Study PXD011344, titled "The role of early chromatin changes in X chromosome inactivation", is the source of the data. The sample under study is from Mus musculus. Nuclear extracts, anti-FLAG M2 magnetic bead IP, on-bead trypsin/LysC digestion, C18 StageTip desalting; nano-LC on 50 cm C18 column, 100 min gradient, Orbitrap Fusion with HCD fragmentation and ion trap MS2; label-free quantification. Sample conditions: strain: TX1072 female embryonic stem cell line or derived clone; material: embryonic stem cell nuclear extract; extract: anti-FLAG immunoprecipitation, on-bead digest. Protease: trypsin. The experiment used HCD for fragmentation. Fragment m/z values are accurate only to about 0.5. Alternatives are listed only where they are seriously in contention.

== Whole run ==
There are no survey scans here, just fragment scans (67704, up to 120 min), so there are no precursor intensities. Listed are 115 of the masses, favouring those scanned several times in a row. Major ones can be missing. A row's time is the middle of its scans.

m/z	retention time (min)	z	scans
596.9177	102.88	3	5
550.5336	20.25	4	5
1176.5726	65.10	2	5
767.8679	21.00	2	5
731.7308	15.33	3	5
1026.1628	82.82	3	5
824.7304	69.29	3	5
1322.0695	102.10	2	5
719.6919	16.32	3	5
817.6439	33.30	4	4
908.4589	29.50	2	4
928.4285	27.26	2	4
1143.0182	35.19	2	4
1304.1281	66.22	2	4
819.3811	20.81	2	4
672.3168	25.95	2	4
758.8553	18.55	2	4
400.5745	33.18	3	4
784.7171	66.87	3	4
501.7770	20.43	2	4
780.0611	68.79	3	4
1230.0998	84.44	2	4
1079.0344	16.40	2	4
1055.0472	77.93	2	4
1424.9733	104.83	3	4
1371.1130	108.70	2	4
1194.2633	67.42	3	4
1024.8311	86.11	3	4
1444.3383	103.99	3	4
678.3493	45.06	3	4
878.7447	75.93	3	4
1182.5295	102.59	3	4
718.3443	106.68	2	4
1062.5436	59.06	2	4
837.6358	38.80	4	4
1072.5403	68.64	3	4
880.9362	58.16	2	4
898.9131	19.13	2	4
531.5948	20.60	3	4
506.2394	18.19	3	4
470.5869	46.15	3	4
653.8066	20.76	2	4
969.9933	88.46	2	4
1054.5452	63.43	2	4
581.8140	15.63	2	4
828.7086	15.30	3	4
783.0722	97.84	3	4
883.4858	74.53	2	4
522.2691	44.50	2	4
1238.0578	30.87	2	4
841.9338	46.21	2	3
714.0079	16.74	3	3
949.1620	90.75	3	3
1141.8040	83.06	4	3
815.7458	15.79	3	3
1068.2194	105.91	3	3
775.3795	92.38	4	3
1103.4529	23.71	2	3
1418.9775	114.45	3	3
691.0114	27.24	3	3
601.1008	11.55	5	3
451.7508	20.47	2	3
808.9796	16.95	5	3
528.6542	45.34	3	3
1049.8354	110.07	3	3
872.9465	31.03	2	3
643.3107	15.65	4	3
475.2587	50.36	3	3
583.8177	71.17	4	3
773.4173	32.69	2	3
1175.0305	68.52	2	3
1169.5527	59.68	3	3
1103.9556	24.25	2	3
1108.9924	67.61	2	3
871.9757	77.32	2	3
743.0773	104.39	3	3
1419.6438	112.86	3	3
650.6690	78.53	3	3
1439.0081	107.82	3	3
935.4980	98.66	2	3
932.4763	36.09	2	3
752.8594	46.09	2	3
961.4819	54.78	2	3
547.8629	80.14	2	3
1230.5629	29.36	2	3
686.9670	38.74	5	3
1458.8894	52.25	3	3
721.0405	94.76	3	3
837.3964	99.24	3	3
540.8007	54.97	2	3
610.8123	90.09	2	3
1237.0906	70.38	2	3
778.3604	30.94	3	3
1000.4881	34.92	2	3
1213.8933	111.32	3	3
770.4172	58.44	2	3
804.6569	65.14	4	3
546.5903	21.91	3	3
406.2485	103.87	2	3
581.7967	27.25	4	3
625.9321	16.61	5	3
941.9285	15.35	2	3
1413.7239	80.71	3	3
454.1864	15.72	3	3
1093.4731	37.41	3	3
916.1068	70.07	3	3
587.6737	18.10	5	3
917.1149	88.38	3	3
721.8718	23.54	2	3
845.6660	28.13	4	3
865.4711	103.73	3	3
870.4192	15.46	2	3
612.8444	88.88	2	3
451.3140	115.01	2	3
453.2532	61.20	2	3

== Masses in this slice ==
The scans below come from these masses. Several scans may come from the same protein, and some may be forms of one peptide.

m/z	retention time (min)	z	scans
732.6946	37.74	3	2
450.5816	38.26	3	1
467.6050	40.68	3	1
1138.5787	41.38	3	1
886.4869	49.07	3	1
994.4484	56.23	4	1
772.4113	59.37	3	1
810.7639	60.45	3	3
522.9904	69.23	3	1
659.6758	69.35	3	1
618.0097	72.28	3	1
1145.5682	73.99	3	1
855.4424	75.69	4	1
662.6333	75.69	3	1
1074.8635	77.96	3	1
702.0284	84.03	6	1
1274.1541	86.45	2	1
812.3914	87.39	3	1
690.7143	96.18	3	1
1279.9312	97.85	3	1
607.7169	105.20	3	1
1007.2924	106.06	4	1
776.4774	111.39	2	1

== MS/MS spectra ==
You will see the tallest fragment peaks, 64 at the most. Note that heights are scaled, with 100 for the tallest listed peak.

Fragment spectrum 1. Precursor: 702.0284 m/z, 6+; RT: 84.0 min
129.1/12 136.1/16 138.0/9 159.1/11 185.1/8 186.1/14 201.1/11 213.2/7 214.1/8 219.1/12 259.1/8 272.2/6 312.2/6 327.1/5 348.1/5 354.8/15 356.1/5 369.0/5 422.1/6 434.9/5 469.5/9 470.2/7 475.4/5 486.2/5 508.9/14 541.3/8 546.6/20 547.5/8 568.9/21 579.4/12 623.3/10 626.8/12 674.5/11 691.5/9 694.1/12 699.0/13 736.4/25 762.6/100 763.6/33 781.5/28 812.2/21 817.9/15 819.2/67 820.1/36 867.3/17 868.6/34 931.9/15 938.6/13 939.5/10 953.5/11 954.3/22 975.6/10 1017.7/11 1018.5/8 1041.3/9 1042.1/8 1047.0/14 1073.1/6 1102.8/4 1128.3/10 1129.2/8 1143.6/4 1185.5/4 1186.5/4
What each peak is: y2 = 272.2; y5 = 541.3; y10^2 = 568.9; y14^2 = 762.6; y15^2 = 819.2; y16^2 = 868.6; y19^2 = 1047.0; y20^2 = 1128.3; y25^3 = 931.9; y27^3 = 1017.7; y28^3 = 1041.3; b2 = 214.1; b4 = 422.1; b6 = 623.3; b6^2 = 312.2; b7 = 736.4; b7^2 = 369.0; b8 = 867.3; b9 = 938.6; a2 = 186.1; imm Y = 136.1; imm W = 159.1
Top candidate: NVAHNSLMAM[Oxidation]AEETGEHLYWGLVLGSQDKVVLRPTAPR with an M+1 precursor
Reliability: strong, 85%
Next best: NVAHNSLM[Oxidation]AMAEETGEHLYWGLVLGSQDKVVLRPTAPR with an M+1 precursor - very weak, 5%
Protein: Complement C4-B (C4b, P01029)

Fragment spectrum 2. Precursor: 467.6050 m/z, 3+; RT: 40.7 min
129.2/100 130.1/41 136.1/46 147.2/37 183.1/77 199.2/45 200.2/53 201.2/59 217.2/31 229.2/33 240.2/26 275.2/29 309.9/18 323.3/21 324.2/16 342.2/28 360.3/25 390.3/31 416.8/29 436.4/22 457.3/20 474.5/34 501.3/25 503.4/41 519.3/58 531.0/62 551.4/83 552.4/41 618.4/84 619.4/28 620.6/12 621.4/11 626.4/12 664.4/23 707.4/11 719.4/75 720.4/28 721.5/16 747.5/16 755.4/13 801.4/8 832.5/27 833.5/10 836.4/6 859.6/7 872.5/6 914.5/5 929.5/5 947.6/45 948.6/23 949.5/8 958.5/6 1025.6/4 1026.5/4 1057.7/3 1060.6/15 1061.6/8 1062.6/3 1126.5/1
What each peak is: y1 = 147.2; y3 = 390.3; y4 = 519.3; y5 = 618.4; y5^2 = 309.9; y6 = 719.4; y6^2 = 360.3; y7 = 832.5; y7^2 = 416.8; y8 = 947.6; y8^2 = 474.5; y9 = 1060.6; y9^2 = 531.0; y1-18 = 129.2; y4-18 = 501.3; y8-18 = 929.5; b3-18 = 323.3; b4-18 = 436.4; b5-18 = 551.4; b6-18 = 664.4; a2 = 200.2; b5-18 iso1 = 552.4; y5 iso1 = 619.4; y6 iso1 = 720.4; y7 iso1 = 833.5; y8 iso1 = 948.6; y9 iso1 = 1061.6
Top candidate: QVILDLTVEKDK
Reliability: very strong, 99%
Protein: Protein BEX4 (Bex4, Q9CWT2)

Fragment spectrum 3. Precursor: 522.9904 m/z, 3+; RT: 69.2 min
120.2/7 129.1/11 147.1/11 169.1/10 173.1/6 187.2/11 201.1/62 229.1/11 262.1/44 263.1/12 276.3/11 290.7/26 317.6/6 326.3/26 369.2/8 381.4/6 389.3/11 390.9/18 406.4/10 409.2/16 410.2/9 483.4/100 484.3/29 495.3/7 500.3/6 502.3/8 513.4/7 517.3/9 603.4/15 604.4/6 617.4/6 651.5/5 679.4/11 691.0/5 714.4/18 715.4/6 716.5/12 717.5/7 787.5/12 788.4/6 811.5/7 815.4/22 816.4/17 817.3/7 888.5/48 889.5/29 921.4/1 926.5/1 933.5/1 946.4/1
What each peak is: y1 = 147.1; y2 = 276.3; y3 = 389.3; y4 = 502.3; y5 = 603.4; y6 = 716.5; y7 = 787.5; y8 = 888.5; b3 = 369.2; b4 = 483.4; b5^2 = 290.7; b6 = 679.4; b7^2 = 390.9; y1-18 = 129.1; a6 = 651.5; parent-18^3 = 517.3; y5 iso1 = 604.4; y6 iso1 = 717.5; y7 iso1 = 788.4; y8 iso1 = 889.5
Top candidate: LRVNPVTALTLLEK
Reliability: very strong, 99%
Protein: Exocyst complex component 6B (Exoc6b, A6H5Z3)

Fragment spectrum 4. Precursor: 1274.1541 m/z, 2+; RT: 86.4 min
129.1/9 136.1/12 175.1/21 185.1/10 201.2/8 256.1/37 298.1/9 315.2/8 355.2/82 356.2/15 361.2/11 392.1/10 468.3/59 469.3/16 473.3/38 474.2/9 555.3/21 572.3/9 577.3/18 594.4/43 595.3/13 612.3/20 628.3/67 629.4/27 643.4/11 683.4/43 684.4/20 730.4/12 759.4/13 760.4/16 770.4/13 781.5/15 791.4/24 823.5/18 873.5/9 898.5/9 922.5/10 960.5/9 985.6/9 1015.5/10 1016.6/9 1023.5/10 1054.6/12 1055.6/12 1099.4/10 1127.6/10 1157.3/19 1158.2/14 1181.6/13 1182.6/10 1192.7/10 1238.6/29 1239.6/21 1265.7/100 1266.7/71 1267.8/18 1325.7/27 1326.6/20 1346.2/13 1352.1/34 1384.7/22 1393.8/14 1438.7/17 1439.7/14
What each peak is: y1 = 175.1; y5 = 473.3; y6 = 572.3; y7 = 643.4; y8 = 730.4; y12 = 1054.6; y15 = 1265.7; y17 = 1393.8; y19^2 = 781.5; y29^2 = 1181.6; y6-17 = 555.3; a13 = 1055.6; y5 iso1 = 474.2; y15 iso1 = 1266.7
Top candidate: [Carbamyl]-AAAVLSGASAGSPAGAPGGPGGLSAVGSGPR
Reliability: very weak, 25%
Next best: anything else - moderate, 75%
Protein: Proline-, glutamic acid- and leucine-rich protein 1 (Pelp1, Q9DBD5), if the peptide is right

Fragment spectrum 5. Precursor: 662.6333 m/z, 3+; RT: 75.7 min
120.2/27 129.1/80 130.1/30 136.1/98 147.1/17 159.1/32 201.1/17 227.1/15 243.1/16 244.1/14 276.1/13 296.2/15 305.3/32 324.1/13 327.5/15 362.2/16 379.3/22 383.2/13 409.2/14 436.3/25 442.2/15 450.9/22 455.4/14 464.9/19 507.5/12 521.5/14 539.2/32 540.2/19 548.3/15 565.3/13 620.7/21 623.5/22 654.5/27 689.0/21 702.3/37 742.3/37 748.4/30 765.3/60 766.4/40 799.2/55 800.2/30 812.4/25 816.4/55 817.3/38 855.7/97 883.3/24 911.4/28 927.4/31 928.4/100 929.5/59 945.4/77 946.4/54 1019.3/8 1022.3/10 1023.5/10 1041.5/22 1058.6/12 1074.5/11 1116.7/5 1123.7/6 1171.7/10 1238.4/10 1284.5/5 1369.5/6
What each peak is: y1 = 147.1; y3 = 305.3; y4 = 436.3; y5 = 539.2; y6 = 702.3; y7 = 816.4; y8 = 945.4; y9 = 1058.6; b3 = 379.3; b4 = 565.3; b6 = 765.3; b6^2 = 383.2; b7 = 928.4; b8 = 1041.5; b8^2 = 521.5; b10 = 1284.5; y1-18 = 129.1; b3-17 = 362.2; b4-17 = 548.3; b6-17 = 748.4; b7^2 or y8-17^2 = 464.9; b7-17 or b15-18^2 = 911.4; imm Y = 136.1; imm W = 159.1; y8 iso1 = 946.4
Top candidate: QLHWAEYIENYCMGTK
Reliability: very strong, 99%
Protein: Fatty acyl-CoA reductase 1 (Far1, Q922J9)

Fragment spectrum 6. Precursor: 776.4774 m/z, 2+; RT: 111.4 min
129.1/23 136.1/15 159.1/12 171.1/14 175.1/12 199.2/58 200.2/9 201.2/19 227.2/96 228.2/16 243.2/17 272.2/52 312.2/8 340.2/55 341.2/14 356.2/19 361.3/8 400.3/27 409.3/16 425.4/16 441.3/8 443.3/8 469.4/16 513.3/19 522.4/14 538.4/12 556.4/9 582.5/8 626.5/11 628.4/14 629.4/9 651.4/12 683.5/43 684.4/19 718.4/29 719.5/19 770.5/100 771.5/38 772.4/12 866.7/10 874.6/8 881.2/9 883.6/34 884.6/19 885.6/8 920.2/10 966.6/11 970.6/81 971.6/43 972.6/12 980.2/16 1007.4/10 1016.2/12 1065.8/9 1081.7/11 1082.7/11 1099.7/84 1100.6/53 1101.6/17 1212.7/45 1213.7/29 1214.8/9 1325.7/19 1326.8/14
What each peak is: y1 = 175.1; y2 = 272.2; y3 = 400.3; y4 = 513.3; y5 = 626.5; y6 = 683.5; y7 = 770.5; y8 = 883.6; y9 = 970.6; y10 = 1099.7; y11 = 1212.7; y12 = 1325.7; b2 = 227.2; b3 = 340.2; b5 = 582.5; b6-18 = 651.4; a2 = 199.2; a3 = 312.2; a4 = 425.4; y6 iso1 = 684.4; y7 iso1 = 771.5; y8 iso1 = 884.6; y9 iso1 = 971.6; y10 iso1 = 1100.6; y11 iso1 = 1213.7; y12 iso1 = 1326.8
Top candidate: LLLLESISGLLQPR
Reliability: very strong, 99%
Protein: Proline-, glutamic acid- and leucine-rich protein 1 (Pelp1, Q9DBD5)

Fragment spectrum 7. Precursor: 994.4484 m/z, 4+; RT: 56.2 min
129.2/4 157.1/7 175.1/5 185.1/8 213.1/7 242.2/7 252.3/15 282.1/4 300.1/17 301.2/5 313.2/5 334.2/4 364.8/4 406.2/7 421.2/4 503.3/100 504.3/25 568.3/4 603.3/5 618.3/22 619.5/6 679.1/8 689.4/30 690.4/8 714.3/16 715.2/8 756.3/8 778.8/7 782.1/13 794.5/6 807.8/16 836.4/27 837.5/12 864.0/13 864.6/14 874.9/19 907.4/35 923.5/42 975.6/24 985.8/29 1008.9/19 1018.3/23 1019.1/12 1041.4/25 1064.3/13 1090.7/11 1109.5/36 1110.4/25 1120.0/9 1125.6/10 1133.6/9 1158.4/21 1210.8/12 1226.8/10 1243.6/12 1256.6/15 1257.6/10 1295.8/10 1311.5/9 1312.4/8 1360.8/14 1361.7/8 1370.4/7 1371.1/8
What each peak is: y4 = 406.2; y5 = 503.3; y5^2 = 252.3; y6 = 618.3; y7 = 689.4; y8 = 836.4; y9 = 923.5; y11 = 1109.5; y12 = 1256.6; b2 = 185.1; b3 = 300.1; b7 = 756.3; b23^2 = 1295.8; b24^3 = 907.4; b30^3 = 1120.0; b3-18 = 282.1; b11-98^2 = 568.3; b24-98^2 = 1311.5; b19-98^2 or b27^3 = 1018.3; y5 iso1 = 504.3; y6 iso1 = 619.5; y7 iso1 = 690.4; y8 iso1 = 837.5; y11 iso1 = 1110.4; y12 iso1 = 1257.6
Top candidate: SPDPEMVPRGS[Phospho]PVRHSPPELSQEEFGESFADPGSSR
Reliability: weak, 55%
Next best: SPDPEMVPRGSPVRHS[Phospho]PPELSQEEFGESFADPGSSR - very weak, 30%; anything else - very weak, 15%
Protein: Protein transport protein Sec16A (Sec16a, E9QAT4)

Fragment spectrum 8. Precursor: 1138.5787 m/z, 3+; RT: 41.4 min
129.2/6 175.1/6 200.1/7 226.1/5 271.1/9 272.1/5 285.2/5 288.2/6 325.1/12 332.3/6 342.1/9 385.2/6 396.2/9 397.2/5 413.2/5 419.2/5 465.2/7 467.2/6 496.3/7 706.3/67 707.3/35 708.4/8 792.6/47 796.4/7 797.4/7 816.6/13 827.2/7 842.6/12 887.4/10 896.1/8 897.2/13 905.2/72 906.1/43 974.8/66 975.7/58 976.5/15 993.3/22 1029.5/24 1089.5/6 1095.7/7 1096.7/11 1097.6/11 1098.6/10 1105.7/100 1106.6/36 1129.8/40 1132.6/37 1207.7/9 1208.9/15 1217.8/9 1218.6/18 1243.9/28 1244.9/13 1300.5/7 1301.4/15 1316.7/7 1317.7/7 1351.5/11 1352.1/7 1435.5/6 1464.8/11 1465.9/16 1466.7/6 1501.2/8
What each peak is: y4 = 465.2; y10 = 1132.6; y12 = 1316.7; y21^2 = 1129.8; y23^2 = 1208.9; y24^2 = 1243.9; y26^2 = 1351.5; y28^2 = 1465.9; y29^2 = 1501.2; b2 = 200.1; b3 = 271.1; b4 = 342.1; b5 = 413.2; y1-18 = 129.2; b4-17 = 325.1; b5-17 = 396.2; b9-18 = 796.4; b9-17 = 797.4; a5 = 385.2; y12 iso1 = 1317.7
Top candidate: QAAAAATQTIAASQNAAISN[Deamidated]KNPSAQQQLVQSCK
Reliability: very weak, 10%
Next best: QAAAAATQTIAASQNAAISNKN[Deamidated]PSAQQQLVQSCK - very weak, 10%; QAAAAATQTIAASQ[Deamidated]NAAISNKNPSAQQQLVQSCK - very weak, 10%; QAAAAATQTIAASQN[Deamidated]AAISNKNPSAQQQLVQSCK - very weak, 10%; anything else - weak, 60%
Protein: Talin-2 (Tln2, Q71LX4), if the peptide is right

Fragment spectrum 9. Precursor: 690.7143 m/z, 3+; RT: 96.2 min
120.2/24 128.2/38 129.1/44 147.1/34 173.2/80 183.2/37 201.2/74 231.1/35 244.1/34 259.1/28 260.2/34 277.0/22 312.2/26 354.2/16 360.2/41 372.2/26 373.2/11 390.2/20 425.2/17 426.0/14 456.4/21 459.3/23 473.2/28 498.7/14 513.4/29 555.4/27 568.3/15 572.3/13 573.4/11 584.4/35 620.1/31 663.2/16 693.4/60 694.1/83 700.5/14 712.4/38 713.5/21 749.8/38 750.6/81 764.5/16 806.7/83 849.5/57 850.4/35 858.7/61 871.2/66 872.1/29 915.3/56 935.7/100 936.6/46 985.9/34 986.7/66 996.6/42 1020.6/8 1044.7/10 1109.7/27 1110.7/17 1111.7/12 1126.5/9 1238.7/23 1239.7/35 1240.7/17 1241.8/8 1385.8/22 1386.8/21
What each peak is: y1 = 147.1; y2 = 260.2; y4 = 456.4; y5 = 513.4; y6 = 584.4; y7 = 712.4; y8 = 849.5; y8^2 = 425.2; y9 = 996.6; y9^2 = 498.7; y10 = 1109.7; y10^2 = 555.4; y11 = 1238.7; y11^2 = 620.1; y12 = 1385.8; y12^2 = 693.4; y13^2 = 749.8; y14^2 = 806.7; y15^2 = 871.2; y16^2 = 935.7; y17^2 = 985.9; b2 = 201.2; b4 = 459.3; b5 = 572.3; y1-18 = 129.1; b2-18 = 183.2; b3-18 = 312.2; a2 = 173.2; y7 iso1 = 713.5; y8 iso1 = 850.4; y10 iso1 = 1110.7; y12 iso1 = 1386.8
Top candidate: VTEELLFELFHQAGPVIK
Reliability: very strong, 99%
Protein: RNA-binding protein 7 (Rbm7, Q9CQT2)

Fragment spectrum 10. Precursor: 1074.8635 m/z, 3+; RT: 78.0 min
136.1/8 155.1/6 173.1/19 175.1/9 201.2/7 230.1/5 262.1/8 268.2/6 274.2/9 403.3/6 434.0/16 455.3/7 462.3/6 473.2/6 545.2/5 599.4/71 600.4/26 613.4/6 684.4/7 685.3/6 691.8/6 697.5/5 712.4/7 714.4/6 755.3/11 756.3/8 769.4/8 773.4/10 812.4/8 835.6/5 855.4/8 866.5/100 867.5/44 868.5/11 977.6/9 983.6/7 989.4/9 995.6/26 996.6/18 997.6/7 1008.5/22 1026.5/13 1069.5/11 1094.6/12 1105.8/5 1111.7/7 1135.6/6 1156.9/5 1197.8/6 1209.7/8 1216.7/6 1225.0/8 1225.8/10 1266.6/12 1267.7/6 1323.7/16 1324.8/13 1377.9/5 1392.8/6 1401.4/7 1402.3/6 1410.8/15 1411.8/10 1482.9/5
What each peak is: y1 = 175.1; y2 = 274.2; y3 = 403.3; y5 = 599.4; y6 = 712.4; y7 = 769.4; y8 = 866.5; y8^2 = 434.0; y9 = 995.6; y10 = 1094.6; y11 = 1209.7; y12 = 1266.6; y13 = 1323.7; y14 = 1410.8; y18^2 = 855.4; b2 = 230.1; b5 = 473.2; b9 = 773.4; b12 = 1026.5; b18^2 = 691.8; y9-18 = 977.6; y14-18 = 1392.8; b5-18 = 455.3; b7-18 = 613.4; b8-18 = 684.4; b9-18 = 755.3; b10-18 = 812.4; b12-18 = 1008.5; b34-18^2 = 1401.4; y5 iso1 = 600.4; y8 iso1 = 867.5; y9 iso1 = 996.6; y12 iso1 = 1267.7; y13 iso1 = 1324.8; y14 iso1 = 1411.8
Top candidate: TQGSVSAAAGPVGGGGGAMGGLASGGDVEPGLPVEVR with an M+1 precursor
Reliability: moderate, 65%
Next best: anything else - very weak, 35%
Protein: FMR1 autosomal homolog 2 (Fxr2, A0A991EKZ2), if the peptide is right

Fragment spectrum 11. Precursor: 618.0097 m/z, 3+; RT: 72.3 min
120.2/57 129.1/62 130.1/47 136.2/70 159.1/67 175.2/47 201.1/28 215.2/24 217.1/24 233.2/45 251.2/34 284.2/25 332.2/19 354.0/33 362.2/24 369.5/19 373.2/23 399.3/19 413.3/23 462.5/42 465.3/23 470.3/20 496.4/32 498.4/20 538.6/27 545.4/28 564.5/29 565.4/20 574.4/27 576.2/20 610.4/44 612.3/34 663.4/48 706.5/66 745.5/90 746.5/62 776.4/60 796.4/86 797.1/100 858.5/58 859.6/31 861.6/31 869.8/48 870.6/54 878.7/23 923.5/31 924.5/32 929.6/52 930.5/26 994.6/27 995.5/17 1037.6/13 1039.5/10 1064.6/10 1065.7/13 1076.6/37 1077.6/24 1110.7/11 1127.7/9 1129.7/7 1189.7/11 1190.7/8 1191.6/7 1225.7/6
What each peak is: y1 = 175.2; y4 = 545.4; y6 = 745.5; y6^2 = 373.2; y7 = 858.5; y8 = 929.6; y8^2 = 465.3; y9 = 1076.6; y10 = 1189.7; b2 = 251.2; b5 = 663.4; b5^2 = 332.2; b6 = 776.4; b7 = 923.5; b7^2 = 462.5; b8 = 994.6; y3-17 = 399.3; b2-18 = 233.2; b3-18 = 362.2; parent-18^3 = 612.3; imm F = 120.2; imm W = 159.1; y7 iso1 = 859.6; y8 iso1 = 930.5; b8 iso1 = 995.5; y9 iso1 = 1077.6; y10 iso1 = 1190.7
Top candidate: HLEPWLFAIEAEKLR
Reliability: very strong, 99%
Protein: Nuclear exosome regulator NRDE2 (Nrde2, Q80XC6)

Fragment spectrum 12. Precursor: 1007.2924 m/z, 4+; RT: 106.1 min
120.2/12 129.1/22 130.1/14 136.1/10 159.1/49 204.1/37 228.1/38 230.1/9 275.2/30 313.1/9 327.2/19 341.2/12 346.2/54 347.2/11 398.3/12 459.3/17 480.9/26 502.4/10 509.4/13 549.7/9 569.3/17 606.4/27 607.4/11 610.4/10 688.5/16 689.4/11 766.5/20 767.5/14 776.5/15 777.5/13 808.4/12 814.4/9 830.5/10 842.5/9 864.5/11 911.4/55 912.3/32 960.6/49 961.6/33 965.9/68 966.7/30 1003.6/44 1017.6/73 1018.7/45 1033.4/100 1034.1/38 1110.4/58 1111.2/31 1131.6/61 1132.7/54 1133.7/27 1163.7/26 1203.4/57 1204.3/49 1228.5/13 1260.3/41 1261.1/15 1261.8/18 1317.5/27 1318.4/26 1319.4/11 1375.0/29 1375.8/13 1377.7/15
What each peak is: y2 = 204.1; y3 = 275.2; y4 = 346.2; y5 = 459.3; y5^2 = 230.1; y6 = 606.4; y8 = 776.5; y10 = 960.6; y10^2 = 480.9; y11 = 1017.6; y11^2 = 509.4; y12 = 1131.6; b2 = 228.1; b3 = 327.2; b4 = 398.3; b6 = 610.4; b7 = 766.5; b14 = 1377.7; b17^2 = 911.4; b19^2 = 1033.4; b21^2 = 1110.4; b22^2 = 1203.4; b24^2 = 1317.5; b26^3 = 965.9; b27^3 = 1003.6; y1-18 = 129.1; y13-17 = 1261.8; imm F = 120.2; imm W = 159.1; y6 iso1 = 607.4; y10 iso1 = 961.6; y11 iso1 = 1018.7; y12 iso1 = 1132.7
Top candidate: LNVAIVRPSIVGASWKEPFPGWIDNFNGPSGLFIAAGK with an M+1 precursor
Reliability: moderate, 80%
Next best: anything else - very weak, 20%
Protein: Fatty acyl-CoA reductase 1 (Far1, Q922J9), if the peptide is right

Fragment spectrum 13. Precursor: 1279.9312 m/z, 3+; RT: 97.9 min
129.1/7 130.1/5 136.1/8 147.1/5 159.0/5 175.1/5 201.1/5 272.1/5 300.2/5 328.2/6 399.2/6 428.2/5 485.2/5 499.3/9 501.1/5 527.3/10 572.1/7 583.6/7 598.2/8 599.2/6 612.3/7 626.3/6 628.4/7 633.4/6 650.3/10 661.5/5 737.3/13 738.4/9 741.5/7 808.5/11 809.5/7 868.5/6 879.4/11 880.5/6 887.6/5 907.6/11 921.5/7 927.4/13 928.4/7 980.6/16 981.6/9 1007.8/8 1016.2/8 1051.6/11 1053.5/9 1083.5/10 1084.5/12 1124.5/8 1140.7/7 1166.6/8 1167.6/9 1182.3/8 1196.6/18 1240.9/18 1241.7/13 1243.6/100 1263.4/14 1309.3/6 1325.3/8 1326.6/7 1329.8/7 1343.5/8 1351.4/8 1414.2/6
What each peak is: y1 = 147.1; y3^2 = 175.1; y5 = 626.3; y6 = 741.5; y7 = 927.4; y9 = 1083.5; y11 = 1343.5; b4 = 428.2; b8 = 868.5; b10 = 1053.5; b10^2 = 527.3; b11 = 1166.6; b12^2 = 633.4; y1-18 = 129.1; y10-18 = 1196.6; imm Y = 136.1; imm W = 159.0; y7 iso1 = 928.4
Top candidate: VQAEHSESGQLVGVDLSTGEPMVAAEMGVWDNYCVK with an M+2 precursor
Reliability: strong, 90%
Protein: T-complex protein 1 subunit zeta (Cct6a, P80317)

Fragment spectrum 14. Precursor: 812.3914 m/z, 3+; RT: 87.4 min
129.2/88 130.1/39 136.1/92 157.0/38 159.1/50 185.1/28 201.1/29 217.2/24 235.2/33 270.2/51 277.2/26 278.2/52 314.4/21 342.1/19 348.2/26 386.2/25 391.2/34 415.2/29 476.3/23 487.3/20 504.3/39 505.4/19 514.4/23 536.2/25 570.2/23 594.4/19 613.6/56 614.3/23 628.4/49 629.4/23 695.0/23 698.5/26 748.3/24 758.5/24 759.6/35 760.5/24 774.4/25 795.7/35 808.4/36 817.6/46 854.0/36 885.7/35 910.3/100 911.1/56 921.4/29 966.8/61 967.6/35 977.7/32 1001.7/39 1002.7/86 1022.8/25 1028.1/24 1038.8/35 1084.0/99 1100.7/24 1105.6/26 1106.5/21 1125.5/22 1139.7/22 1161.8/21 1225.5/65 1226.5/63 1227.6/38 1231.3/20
What each peak is: y2 = 278.2; y3 = 391.2; y6 = 748.3; y10 = 1225.5; y10^2 = 613.6; y12^2 = 759.6; y14^2 = 910.3; b2 = 157.0; b3 = 270.2; b4^2 = 217.2; b17^2 = 1022.8; b4-18 = 415.2; a5 = 476.3; a2 or y1-18 = 129.2; y4-17 or b5-17 = 487.3; y4 or b5 = 504.3; y15^2 or b16^2 = 966.8; imm Y = 136.1; imm W = 159.1; y10 iso1 = 1226.5
Top candidate: GVIYALWDYEPQHDDELLMK
Reliability: very strong, 99%
Protein: Apoptosis-stimulating of p53 protein 2 (Tp53bp2, Q8CG79)

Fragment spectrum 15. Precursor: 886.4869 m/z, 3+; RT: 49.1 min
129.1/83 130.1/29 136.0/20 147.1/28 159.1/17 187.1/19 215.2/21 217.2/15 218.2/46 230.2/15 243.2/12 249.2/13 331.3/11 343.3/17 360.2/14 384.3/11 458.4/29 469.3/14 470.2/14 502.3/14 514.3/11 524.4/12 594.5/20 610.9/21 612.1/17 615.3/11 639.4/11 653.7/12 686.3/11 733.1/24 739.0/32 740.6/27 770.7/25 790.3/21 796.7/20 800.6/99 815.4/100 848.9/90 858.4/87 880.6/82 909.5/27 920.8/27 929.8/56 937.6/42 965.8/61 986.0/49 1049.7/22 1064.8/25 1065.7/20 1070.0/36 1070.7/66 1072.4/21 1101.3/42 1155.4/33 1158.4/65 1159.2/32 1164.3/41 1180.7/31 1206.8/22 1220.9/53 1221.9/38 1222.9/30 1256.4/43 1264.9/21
What each peak is: y1 = 147.1; y2 = 218.2; y3 = 331.3; y8 = 800.6; y9 = 937.6; y10 = 1065.7; y16^2 = 909.5; y17^2 = 965.8; y19^2 = 1072.4; y21^2 = 1158.4; y22^3 = 815.4; y23^3 = 848.9; b2 = 215.2; b3 = 343.3; b4 = 458.4; b11^2 = 610.9; b13^2 = 740.6; b16^2 = 929.8; b20^3 = 739.0; b21^2 = 1164.3; b22^2 = 1220.9; b23^2 = 1256.4; y1-18 = 129.1; b16-18^2 = 920.8; b21-18^2 = 1155.4; a2 = 187.1; b18^3 or y7-17 = 686.3; parent-18^3 = 880.6
Top candidate: LTKDGNVLLHEMQIQHPTASLIAK
Reliability: moderate, 70%
Next best: LTKDGNVLLHEMQIQHPTASIIAK - very weak, 25%
Protein: T-complex protein 1 subunit zeta (Cct6a, P80317) (or a close relative)

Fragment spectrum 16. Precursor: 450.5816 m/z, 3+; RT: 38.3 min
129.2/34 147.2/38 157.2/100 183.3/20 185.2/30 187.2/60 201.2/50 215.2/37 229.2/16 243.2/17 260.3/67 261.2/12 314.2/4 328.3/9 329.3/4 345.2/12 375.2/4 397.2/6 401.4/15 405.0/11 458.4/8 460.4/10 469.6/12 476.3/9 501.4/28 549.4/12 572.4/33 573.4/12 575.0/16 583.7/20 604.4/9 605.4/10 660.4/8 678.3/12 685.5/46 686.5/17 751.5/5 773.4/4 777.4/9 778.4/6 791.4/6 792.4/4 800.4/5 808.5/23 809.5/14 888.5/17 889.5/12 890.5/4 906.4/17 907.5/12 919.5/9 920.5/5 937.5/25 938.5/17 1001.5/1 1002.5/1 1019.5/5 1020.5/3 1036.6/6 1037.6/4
What each peak is: y1 = 147.2; y2 = 260.3; y3 = 375.2; y4 = 476.3; y5 = 604.4; y6 = 751.5; y7 = 808.5; y7^2 = 405.0; y8 = 937.5; y8^2 = 469.6; y9 = 1036.6; y10^2 = 583.7; b2 = 185.2; b3 = 314.2; y1-18 = 129.2; y2-17 = 243.2; y4-18 = 458.4; y7-17 = 791.4; y8-18 = 919.5; y8-18^2 = 460.4; y9-17 = 1019.5; a2 = 157.2; y7-17 iso1 = 792.4; y7 iso1 = 809.5; y8 iso1 = 938.5; y9-17 iso1 = 1020.5; y9 iso1 = 1037.6
Top candidate: ALEVEGFKTDIK
Reliability: very strong, 99%
Protein: Coiled-coil domain-containing protein 77 (Ccdc77, Q9CZH8)

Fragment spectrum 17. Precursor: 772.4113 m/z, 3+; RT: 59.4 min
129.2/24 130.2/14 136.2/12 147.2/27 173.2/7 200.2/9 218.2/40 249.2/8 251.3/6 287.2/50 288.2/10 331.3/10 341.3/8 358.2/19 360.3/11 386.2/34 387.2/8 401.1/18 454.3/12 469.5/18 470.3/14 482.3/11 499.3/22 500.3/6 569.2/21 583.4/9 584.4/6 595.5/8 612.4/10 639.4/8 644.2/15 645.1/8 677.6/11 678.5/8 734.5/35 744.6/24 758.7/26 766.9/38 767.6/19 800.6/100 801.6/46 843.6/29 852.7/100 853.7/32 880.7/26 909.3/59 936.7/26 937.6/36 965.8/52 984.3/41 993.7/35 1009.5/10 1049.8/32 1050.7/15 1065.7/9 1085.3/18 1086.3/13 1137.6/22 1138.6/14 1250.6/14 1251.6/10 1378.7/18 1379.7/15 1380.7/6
What each peak is: y1 = 147.2; y2 = 218.2; y3 = 331.3; y8 = 800.6; y8^2 = 401.1; y9 = 937.6; y9^2 = 469.5; y10 = 1065.7; y15^2 = 852.7; y16^2 = 909.3; y17^2 = 965.8; y17^3 = 644.2; y20^3 = 734.5; b2 = 173.2; b3 = 287.2; b4 = 386.2; b5 = 499.3; b6 = 612.4; b9 = 1009.5; b10 = 1137.6; b11 = 1250.6; b12 = 1378.7; b13^2 = 758.7; b17^2 = 936.7; b19^2 = 1049.8; b20^2 = 1085.3; y1-18 = 129.2; y2-18 = 200.2; y15-18^2 = 843.6; b5-17 = 482.3; b6-17 = 595.5; b18-18^2 = 984.3; a4 = 358.2; b4 iso1 = 387.2; b5 iso1 = 500.3; y8 iso1 = 801.6; b10 iso1 = 1138.6; b11 iso1 = 1251.6; b12 iso1 = 1379.7
Top candidate: DGNVLLHEMQIQHPTASLIAK
Reliability: moderate, 75%
Next best: DGNVLLHEMQIQHPTASIIAK - very weak, 25%
Protein: T-complex protein 1 subunit zeta (Cct6a, P80317) (or a close relative)

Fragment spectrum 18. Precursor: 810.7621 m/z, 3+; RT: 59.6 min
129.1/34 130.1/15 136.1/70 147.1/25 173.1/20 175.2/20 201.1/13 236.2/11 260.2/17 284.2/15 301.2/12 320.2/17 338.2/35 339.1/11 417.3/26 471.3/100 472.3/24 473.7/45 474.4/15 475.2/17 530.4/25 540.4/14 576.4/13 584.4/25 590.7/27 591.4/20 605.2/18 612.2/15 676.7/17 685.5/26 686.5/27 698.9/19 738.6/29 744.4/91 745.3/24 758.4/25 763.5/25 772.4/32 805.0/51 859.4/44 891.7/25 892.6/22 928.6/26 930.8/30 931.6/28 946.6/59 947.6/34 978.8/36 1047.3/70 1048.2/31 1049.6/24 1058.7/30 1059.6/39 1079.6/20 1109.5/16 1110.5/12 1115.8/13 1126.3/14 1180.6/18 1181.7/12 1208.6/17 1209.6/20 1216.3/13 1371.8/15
What each peak is: y1 = 147.1; y2 = 260.2; y6 = 763.5; y7 = 891.7; y9 = 1079.6; y9^2 = 540.4; y10 = 1208.6; y10^2 = 605.2; y11 = 1371.8; y11^2 = 686.5; y16^2 = 978.8; y17^2 = 1047.3; y18^2 = 1115.8; y18^3 = 744.4; b2 = 201.1; b3 = 338.2; b4 = 475.2; b7^2 = 417.3; b8 = 946.6; b8^2 = 473.7; b9 = 1059.6; b9^2 = 530.4; b10^2 = 612.2; b11^2 = 676.7; y1-18 = 129.1; b3-18 = 320.2; a2 = 173.1; b5 or y14^3 = 576.4; parent-18^3 = 805.0; imm Y = 136.1; b8 iso1 = 947.6
Top candidate: SLHHTQELLYESTKDFLQLK
Reliability: very strong, 99%
Protein: Coiled-coil domain-containing protein 77 (Ccdc77, Q9CZH8)

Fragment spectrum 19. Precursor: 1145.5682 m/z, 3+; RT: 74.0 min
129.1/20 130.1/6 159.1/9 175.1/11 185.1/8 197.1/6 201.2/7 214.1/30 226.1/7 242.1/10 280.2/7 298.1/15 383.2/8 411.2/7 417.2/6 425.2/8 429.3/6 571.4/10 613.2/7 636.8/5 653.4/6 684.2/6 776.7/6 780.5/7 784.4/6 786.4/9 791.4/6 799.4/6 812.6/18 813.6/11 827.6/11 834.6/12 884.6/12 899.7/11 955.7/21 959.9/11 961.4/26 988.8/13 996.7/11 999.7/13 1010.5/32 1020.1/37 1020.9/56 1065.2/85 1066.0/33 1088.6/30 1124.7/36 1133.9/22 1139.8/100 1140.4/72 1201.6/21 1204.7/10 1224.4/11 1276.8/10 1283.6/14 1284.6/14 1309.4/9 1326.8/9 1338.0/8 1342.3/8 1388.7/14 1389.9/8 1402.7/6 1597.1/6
What each peak is: y1 = 175.1; y3 = 425.2; y5 = 653.4; y8 = 996.7; y11 = 1283.6; y14^2 = 827.6; y15^2 = 884.6; y21^2 = 1204.7; y24^2 = 1388.7; y28^2 = 1597.1; y28^3 = 1065.2; b10 = 1124.7; b15^2 = 834.6; b17^2 = 955.7; b18^2 = 1020.1; b24^2 = 1342.3; b2-17 = 226.1; b9-17 = 1010.5; parent-18^3 = 1139.8; y11 iso1 = 1284.6
Top candidate: Q[Deamidated]IPFGDVRLPPPADYNKEITEGDEVEVYSR
Reliability: weak, 45%
Next best: anything else - weak, 55%
Protein: FMR1 autosomal homolog 2 (Fxr2, A0A991EKZ2), if the peptide is right

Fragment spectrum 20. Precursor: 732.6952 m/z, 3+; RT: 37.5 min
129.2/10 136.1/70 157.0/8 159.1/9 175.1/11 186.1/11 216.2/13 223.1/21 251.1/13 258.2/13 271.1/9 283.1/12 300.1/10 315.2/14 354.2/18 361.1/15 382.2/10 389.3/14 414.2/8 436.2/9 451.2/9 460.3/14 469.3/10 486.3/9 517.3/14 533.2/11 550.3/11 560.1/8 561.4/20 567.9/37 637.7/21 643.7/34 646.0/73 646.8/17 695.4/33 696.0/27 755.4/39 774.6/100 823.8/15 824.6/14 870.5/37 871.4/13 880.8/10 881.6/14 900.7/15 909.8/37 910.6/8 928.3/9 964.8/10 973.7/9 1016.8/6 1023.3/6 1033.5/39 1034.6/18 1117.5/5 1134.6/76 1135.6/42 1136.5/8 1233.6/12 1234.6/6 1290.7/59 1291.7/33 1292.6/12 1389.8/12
What each peak is: none made
Top candidate: unassigned

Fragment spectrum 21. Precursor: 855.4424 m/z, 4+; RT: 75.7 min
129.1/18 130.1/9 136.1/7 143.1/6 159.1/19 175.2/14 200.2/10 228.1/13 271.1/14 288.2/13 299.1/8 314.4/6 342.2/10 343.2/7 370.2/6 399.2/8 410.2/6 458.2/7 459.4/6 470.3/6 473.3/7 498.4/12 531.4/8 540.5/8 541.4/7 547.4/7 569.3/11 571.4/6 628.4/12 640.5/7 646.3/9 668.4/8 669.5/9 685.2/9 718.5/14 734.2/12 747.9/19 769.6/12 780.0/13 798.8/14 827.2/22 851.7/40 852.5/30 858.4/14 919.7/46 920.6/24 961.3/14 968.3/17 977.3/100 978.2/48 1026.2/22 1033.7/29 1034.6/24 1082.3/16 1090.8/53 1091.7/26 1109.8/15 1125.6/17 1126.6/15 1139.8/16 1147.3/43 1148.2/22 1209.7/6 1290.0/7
What each peak is: y1 = 175.2; y2 = 288.2; y7 = 858.4; y10 = 1209.7; y13^2 = 734.2; y14^2 = 769.6; y15^2 = 827.2; y17^2 = 919.7; y20^2 = 1090.8; y22^3 = 798.8; y23^2 = 1290.0; b2 = 143.1; b3 = 271.1; b4 = 342.2; b5 = 399.2; b6 = 498.4; b7 = 569.3; b8 = 668.4; b12 = 1125.6; a6 = 470.3; b20^2 or y18^2 = 977.3; b32^3 or y20-18^2 = 1082.3; b24-18^2 or y21^2 = 1147.3; imm W = 159.1; b12 iso1 = 1126.6
Top candidate: AAQAGVAVGDWVLNIDGEN[Deamidated]AGSLTHIEAQNKIR
Reliability: weak, 40%
Next best: AAQAGVAVGDWVLNIDGENAGSLTHIEAQNKIR with an M+1 precursor - very weak, 35%; AAQAGVAVGDWVLN[Deamidated]IDGENAGSLTHIEAQNKIR - very weak, 10%; AAQAGVAVGDWVLNIDGENAGSLTHIEAQN[Deamidated]KIR - very weak, 10%
Protein: PDZ and LIM domain protein 7 (Pdlim7, Q3TJD7)

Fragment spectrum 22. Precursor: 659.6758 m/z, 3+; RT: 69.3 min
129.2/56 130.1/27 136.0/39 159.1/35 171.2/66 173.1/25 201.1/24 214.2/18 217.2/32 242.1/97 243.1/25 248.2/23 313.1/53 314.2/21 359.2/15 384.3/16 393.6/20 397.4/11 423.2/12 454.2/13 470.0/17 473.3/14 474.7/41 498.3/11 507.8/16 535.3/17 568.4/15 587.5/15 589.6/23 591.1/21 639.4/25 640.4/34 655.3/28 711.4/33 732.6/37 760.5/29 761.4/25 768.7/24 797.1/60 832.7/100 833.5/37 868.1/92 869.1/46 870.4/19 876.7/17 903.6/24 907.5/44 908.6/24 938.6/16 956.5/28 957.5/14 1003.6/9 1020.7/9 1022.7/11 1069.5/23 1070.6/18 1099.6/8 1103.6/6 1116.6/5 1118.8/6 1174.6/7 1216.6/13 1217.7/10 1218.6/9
What each peak is: y2 = 248.2; y7 = 760.5; y8 = 907.5; y8^2 = 454.2; y9 = 1020.7; y11^2 = 639.4; y13^2 = 732.6; y14^2 = 797.1; y15^2 = 832.7; y16^2 = 868.1; y17^2 = 903.6; y1-18 = 129.2; y3-18 = 359.2; y4-17 = 473.3; y9-17 = 1003.6; y10-18 = 1103.6; y8 iso1 = 908.6
Top candidate: [Carbamyl]-GAAAAEADRTLFVGNLETK
Reliability: moderate, 75%
Next best: anything else - very weak, 25%
Protein: RNA-binding protein 7 (Rbm7, Q9CQT2), if the peptide is right

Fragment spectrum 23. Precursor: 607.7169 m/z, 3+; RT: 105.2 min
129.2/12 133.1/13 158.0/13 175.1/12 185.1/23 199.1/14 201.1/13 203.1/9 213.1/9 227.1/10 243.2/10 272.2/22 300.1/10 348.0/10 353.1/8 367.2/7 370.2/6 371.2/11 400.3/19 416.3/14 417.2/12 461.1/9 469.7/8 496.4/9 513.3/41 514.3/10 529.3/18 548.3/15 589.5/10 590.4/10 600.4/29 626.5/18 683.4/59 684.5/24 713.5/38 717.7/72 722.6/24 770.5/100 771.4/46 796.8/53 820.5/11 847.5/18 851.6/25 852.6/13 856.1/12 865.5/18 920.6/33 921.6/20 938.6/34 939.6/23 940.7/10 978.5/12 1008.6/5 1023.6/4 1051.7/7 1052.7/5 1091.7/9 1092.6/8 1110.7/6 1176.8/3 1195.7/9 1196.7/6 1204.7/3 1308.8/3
Relative to scan 6, the neutral mass is about 269.19 Da heavier. The peaks in common include scan 6's y1, y2, y3, y4, y5, y6 and y7. Moved by the same mass: that scan's b2 to 496.4 (b4 here), b5 to 851.6 (b7 here).
What each peak is: y1 = 175.1; y2 = 272.2; y3 = 400.3; y4 = 513.3; y5 = 626.5; y6 = 683.4; y7 = 770.5; b4 = 496.4; b6 = 722.6; b7 = 851.6; b8 = 938.6; b8^2 = 469.7; b9 = 1051.7; y1-17 = 158.0; b8-18 = 920.6; b11-18^2 = 589.5; b11 or y11-17 = 1195.7; y4 iso1 = 514.3; y6 iso1 = 684.5; y7 iso1 = 771.4; b7 iso1 = 852.6; b8-18 iso1 = 921.6; b8 iso1 = 939.6; b9 iso1 = 1052.7
Top candidate: LRLLLLESISGLLQPR
Reliability: very strong, 99%
Protein: Proline-, glutamic acid- and leucine-rich protein 1 (Pelp1, Q9DBD5)

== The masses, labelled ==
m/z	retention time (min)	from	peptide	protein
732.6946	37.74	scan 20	unlabelled	-
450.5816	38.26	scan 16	ALEVEGFKTDIK	Ccdc77
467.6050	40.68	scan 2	QVILDLTVEKDK	Bex4
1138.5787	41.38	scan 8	QAAAAATQTIAASQNAAISN[Deamidated]KNPSAQQQLVQSCK (only a guess)	Tln2, if the peptide is right
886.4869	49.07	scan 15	LTKDGNVLLHEMQIQHPTASLIAK (I or L uncertain)	Cct6a (or a close relative)
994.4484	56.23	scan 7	SPDPEMVPRGS[Phospho]PVRHSPPELSQEEFGESFADPGSSR (site uncertain)	Sec16a
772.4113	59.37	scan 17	DGNVLLHEMQIQHPTASLIAK (I or L uncertain)	Cct6a (or a close relative)
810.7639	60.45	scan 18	SLHHTQELLYESTKDFLQLK	Ccdc77
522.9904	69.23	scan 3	LRVNPVTALTLLEK	Exoc6b
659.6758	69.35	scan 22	[Carbamyl]-GAAAAEADRTLFVGNLETK (uncertain)	Rbm7, if the peptide is right
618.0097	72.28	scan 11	HLEPWLFAIEAEKLR	Nrde2
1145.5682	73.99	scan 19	Q[Deamidated]IPFGDVRLPPPADYNKEITEGDEVEVYSR (only a guess)	Fxr2, if the peptide is right
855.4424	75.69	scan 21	AAQAGVAVGDWVLNIDGEN[Deamidated]AGSLTHIEAQNKIR (modification uncertain)	Pdlim7
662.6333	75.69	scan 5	QLHWAEYIENYCMGTK	Far1
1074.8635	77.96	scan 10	TQGSVSAAAGPVGGGGGAMGGLASGGDVEPGLPVEVR with an M+1 precursor (uncertain)	Fxr2, if the peptide is right
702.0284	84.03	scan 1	NVAHNSLMAM[Oxidation]AEETGEHLYWGLVLGSQDKVVLRPTAPR with an M+1 precursor (site uncertain)	C4b
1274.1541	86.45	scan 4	[Carbamyl]-AAAVLSGASAGSPAGAPGGPGGLSAVGSGPR (only a guess)	Pelp1, if the peptide is right
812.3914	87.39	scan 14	GVIYALWDYEPQHDDELLMK	Tp53bp2
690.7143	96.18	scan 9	VTEELLFELFHQAGPVIK	Rbm7
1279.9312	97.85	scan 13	VQAEHSESGQLVGVDLSTGEPMVAAEMGVWDNYCVK with an M+2 precursor	Cct6a
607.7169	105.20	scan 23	LRLLLLESISGLLQPR	Pelp1
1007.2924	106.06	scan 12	LNVAIVRPSIVGASWKEPFPGWIDNFNGPSGLFIAAGK with an M+1 precursor (uncertain)	Far1, if the peptide is right
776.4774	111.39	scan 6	LLLLESISGLLQPR	Pelp1

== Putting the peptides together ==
- Scans 6 and 23: 2 peptides of Proline-, glutamic acid- and leucine-rich protein 1 (Pelp1, Q9DBD5). These scans cover residues 33-48 of its 1123 residues. Scan 4 may belong here too.
- Scans 13, 15 and 17: 3 peptides of T-complex protein 1 subunit zeta (Cct6a, P80317). These scans cover residues 56-79 and 466-501 of its 531 residues. 2 of the peptides could also come from a close relative.
- Scans 16 and 18: 2 peptides of Coiled-coil domain-containing protein 77 (Ccdc77, Q9CZH8). These scans cover residues 274-293 and 414-425 of its 489 residues.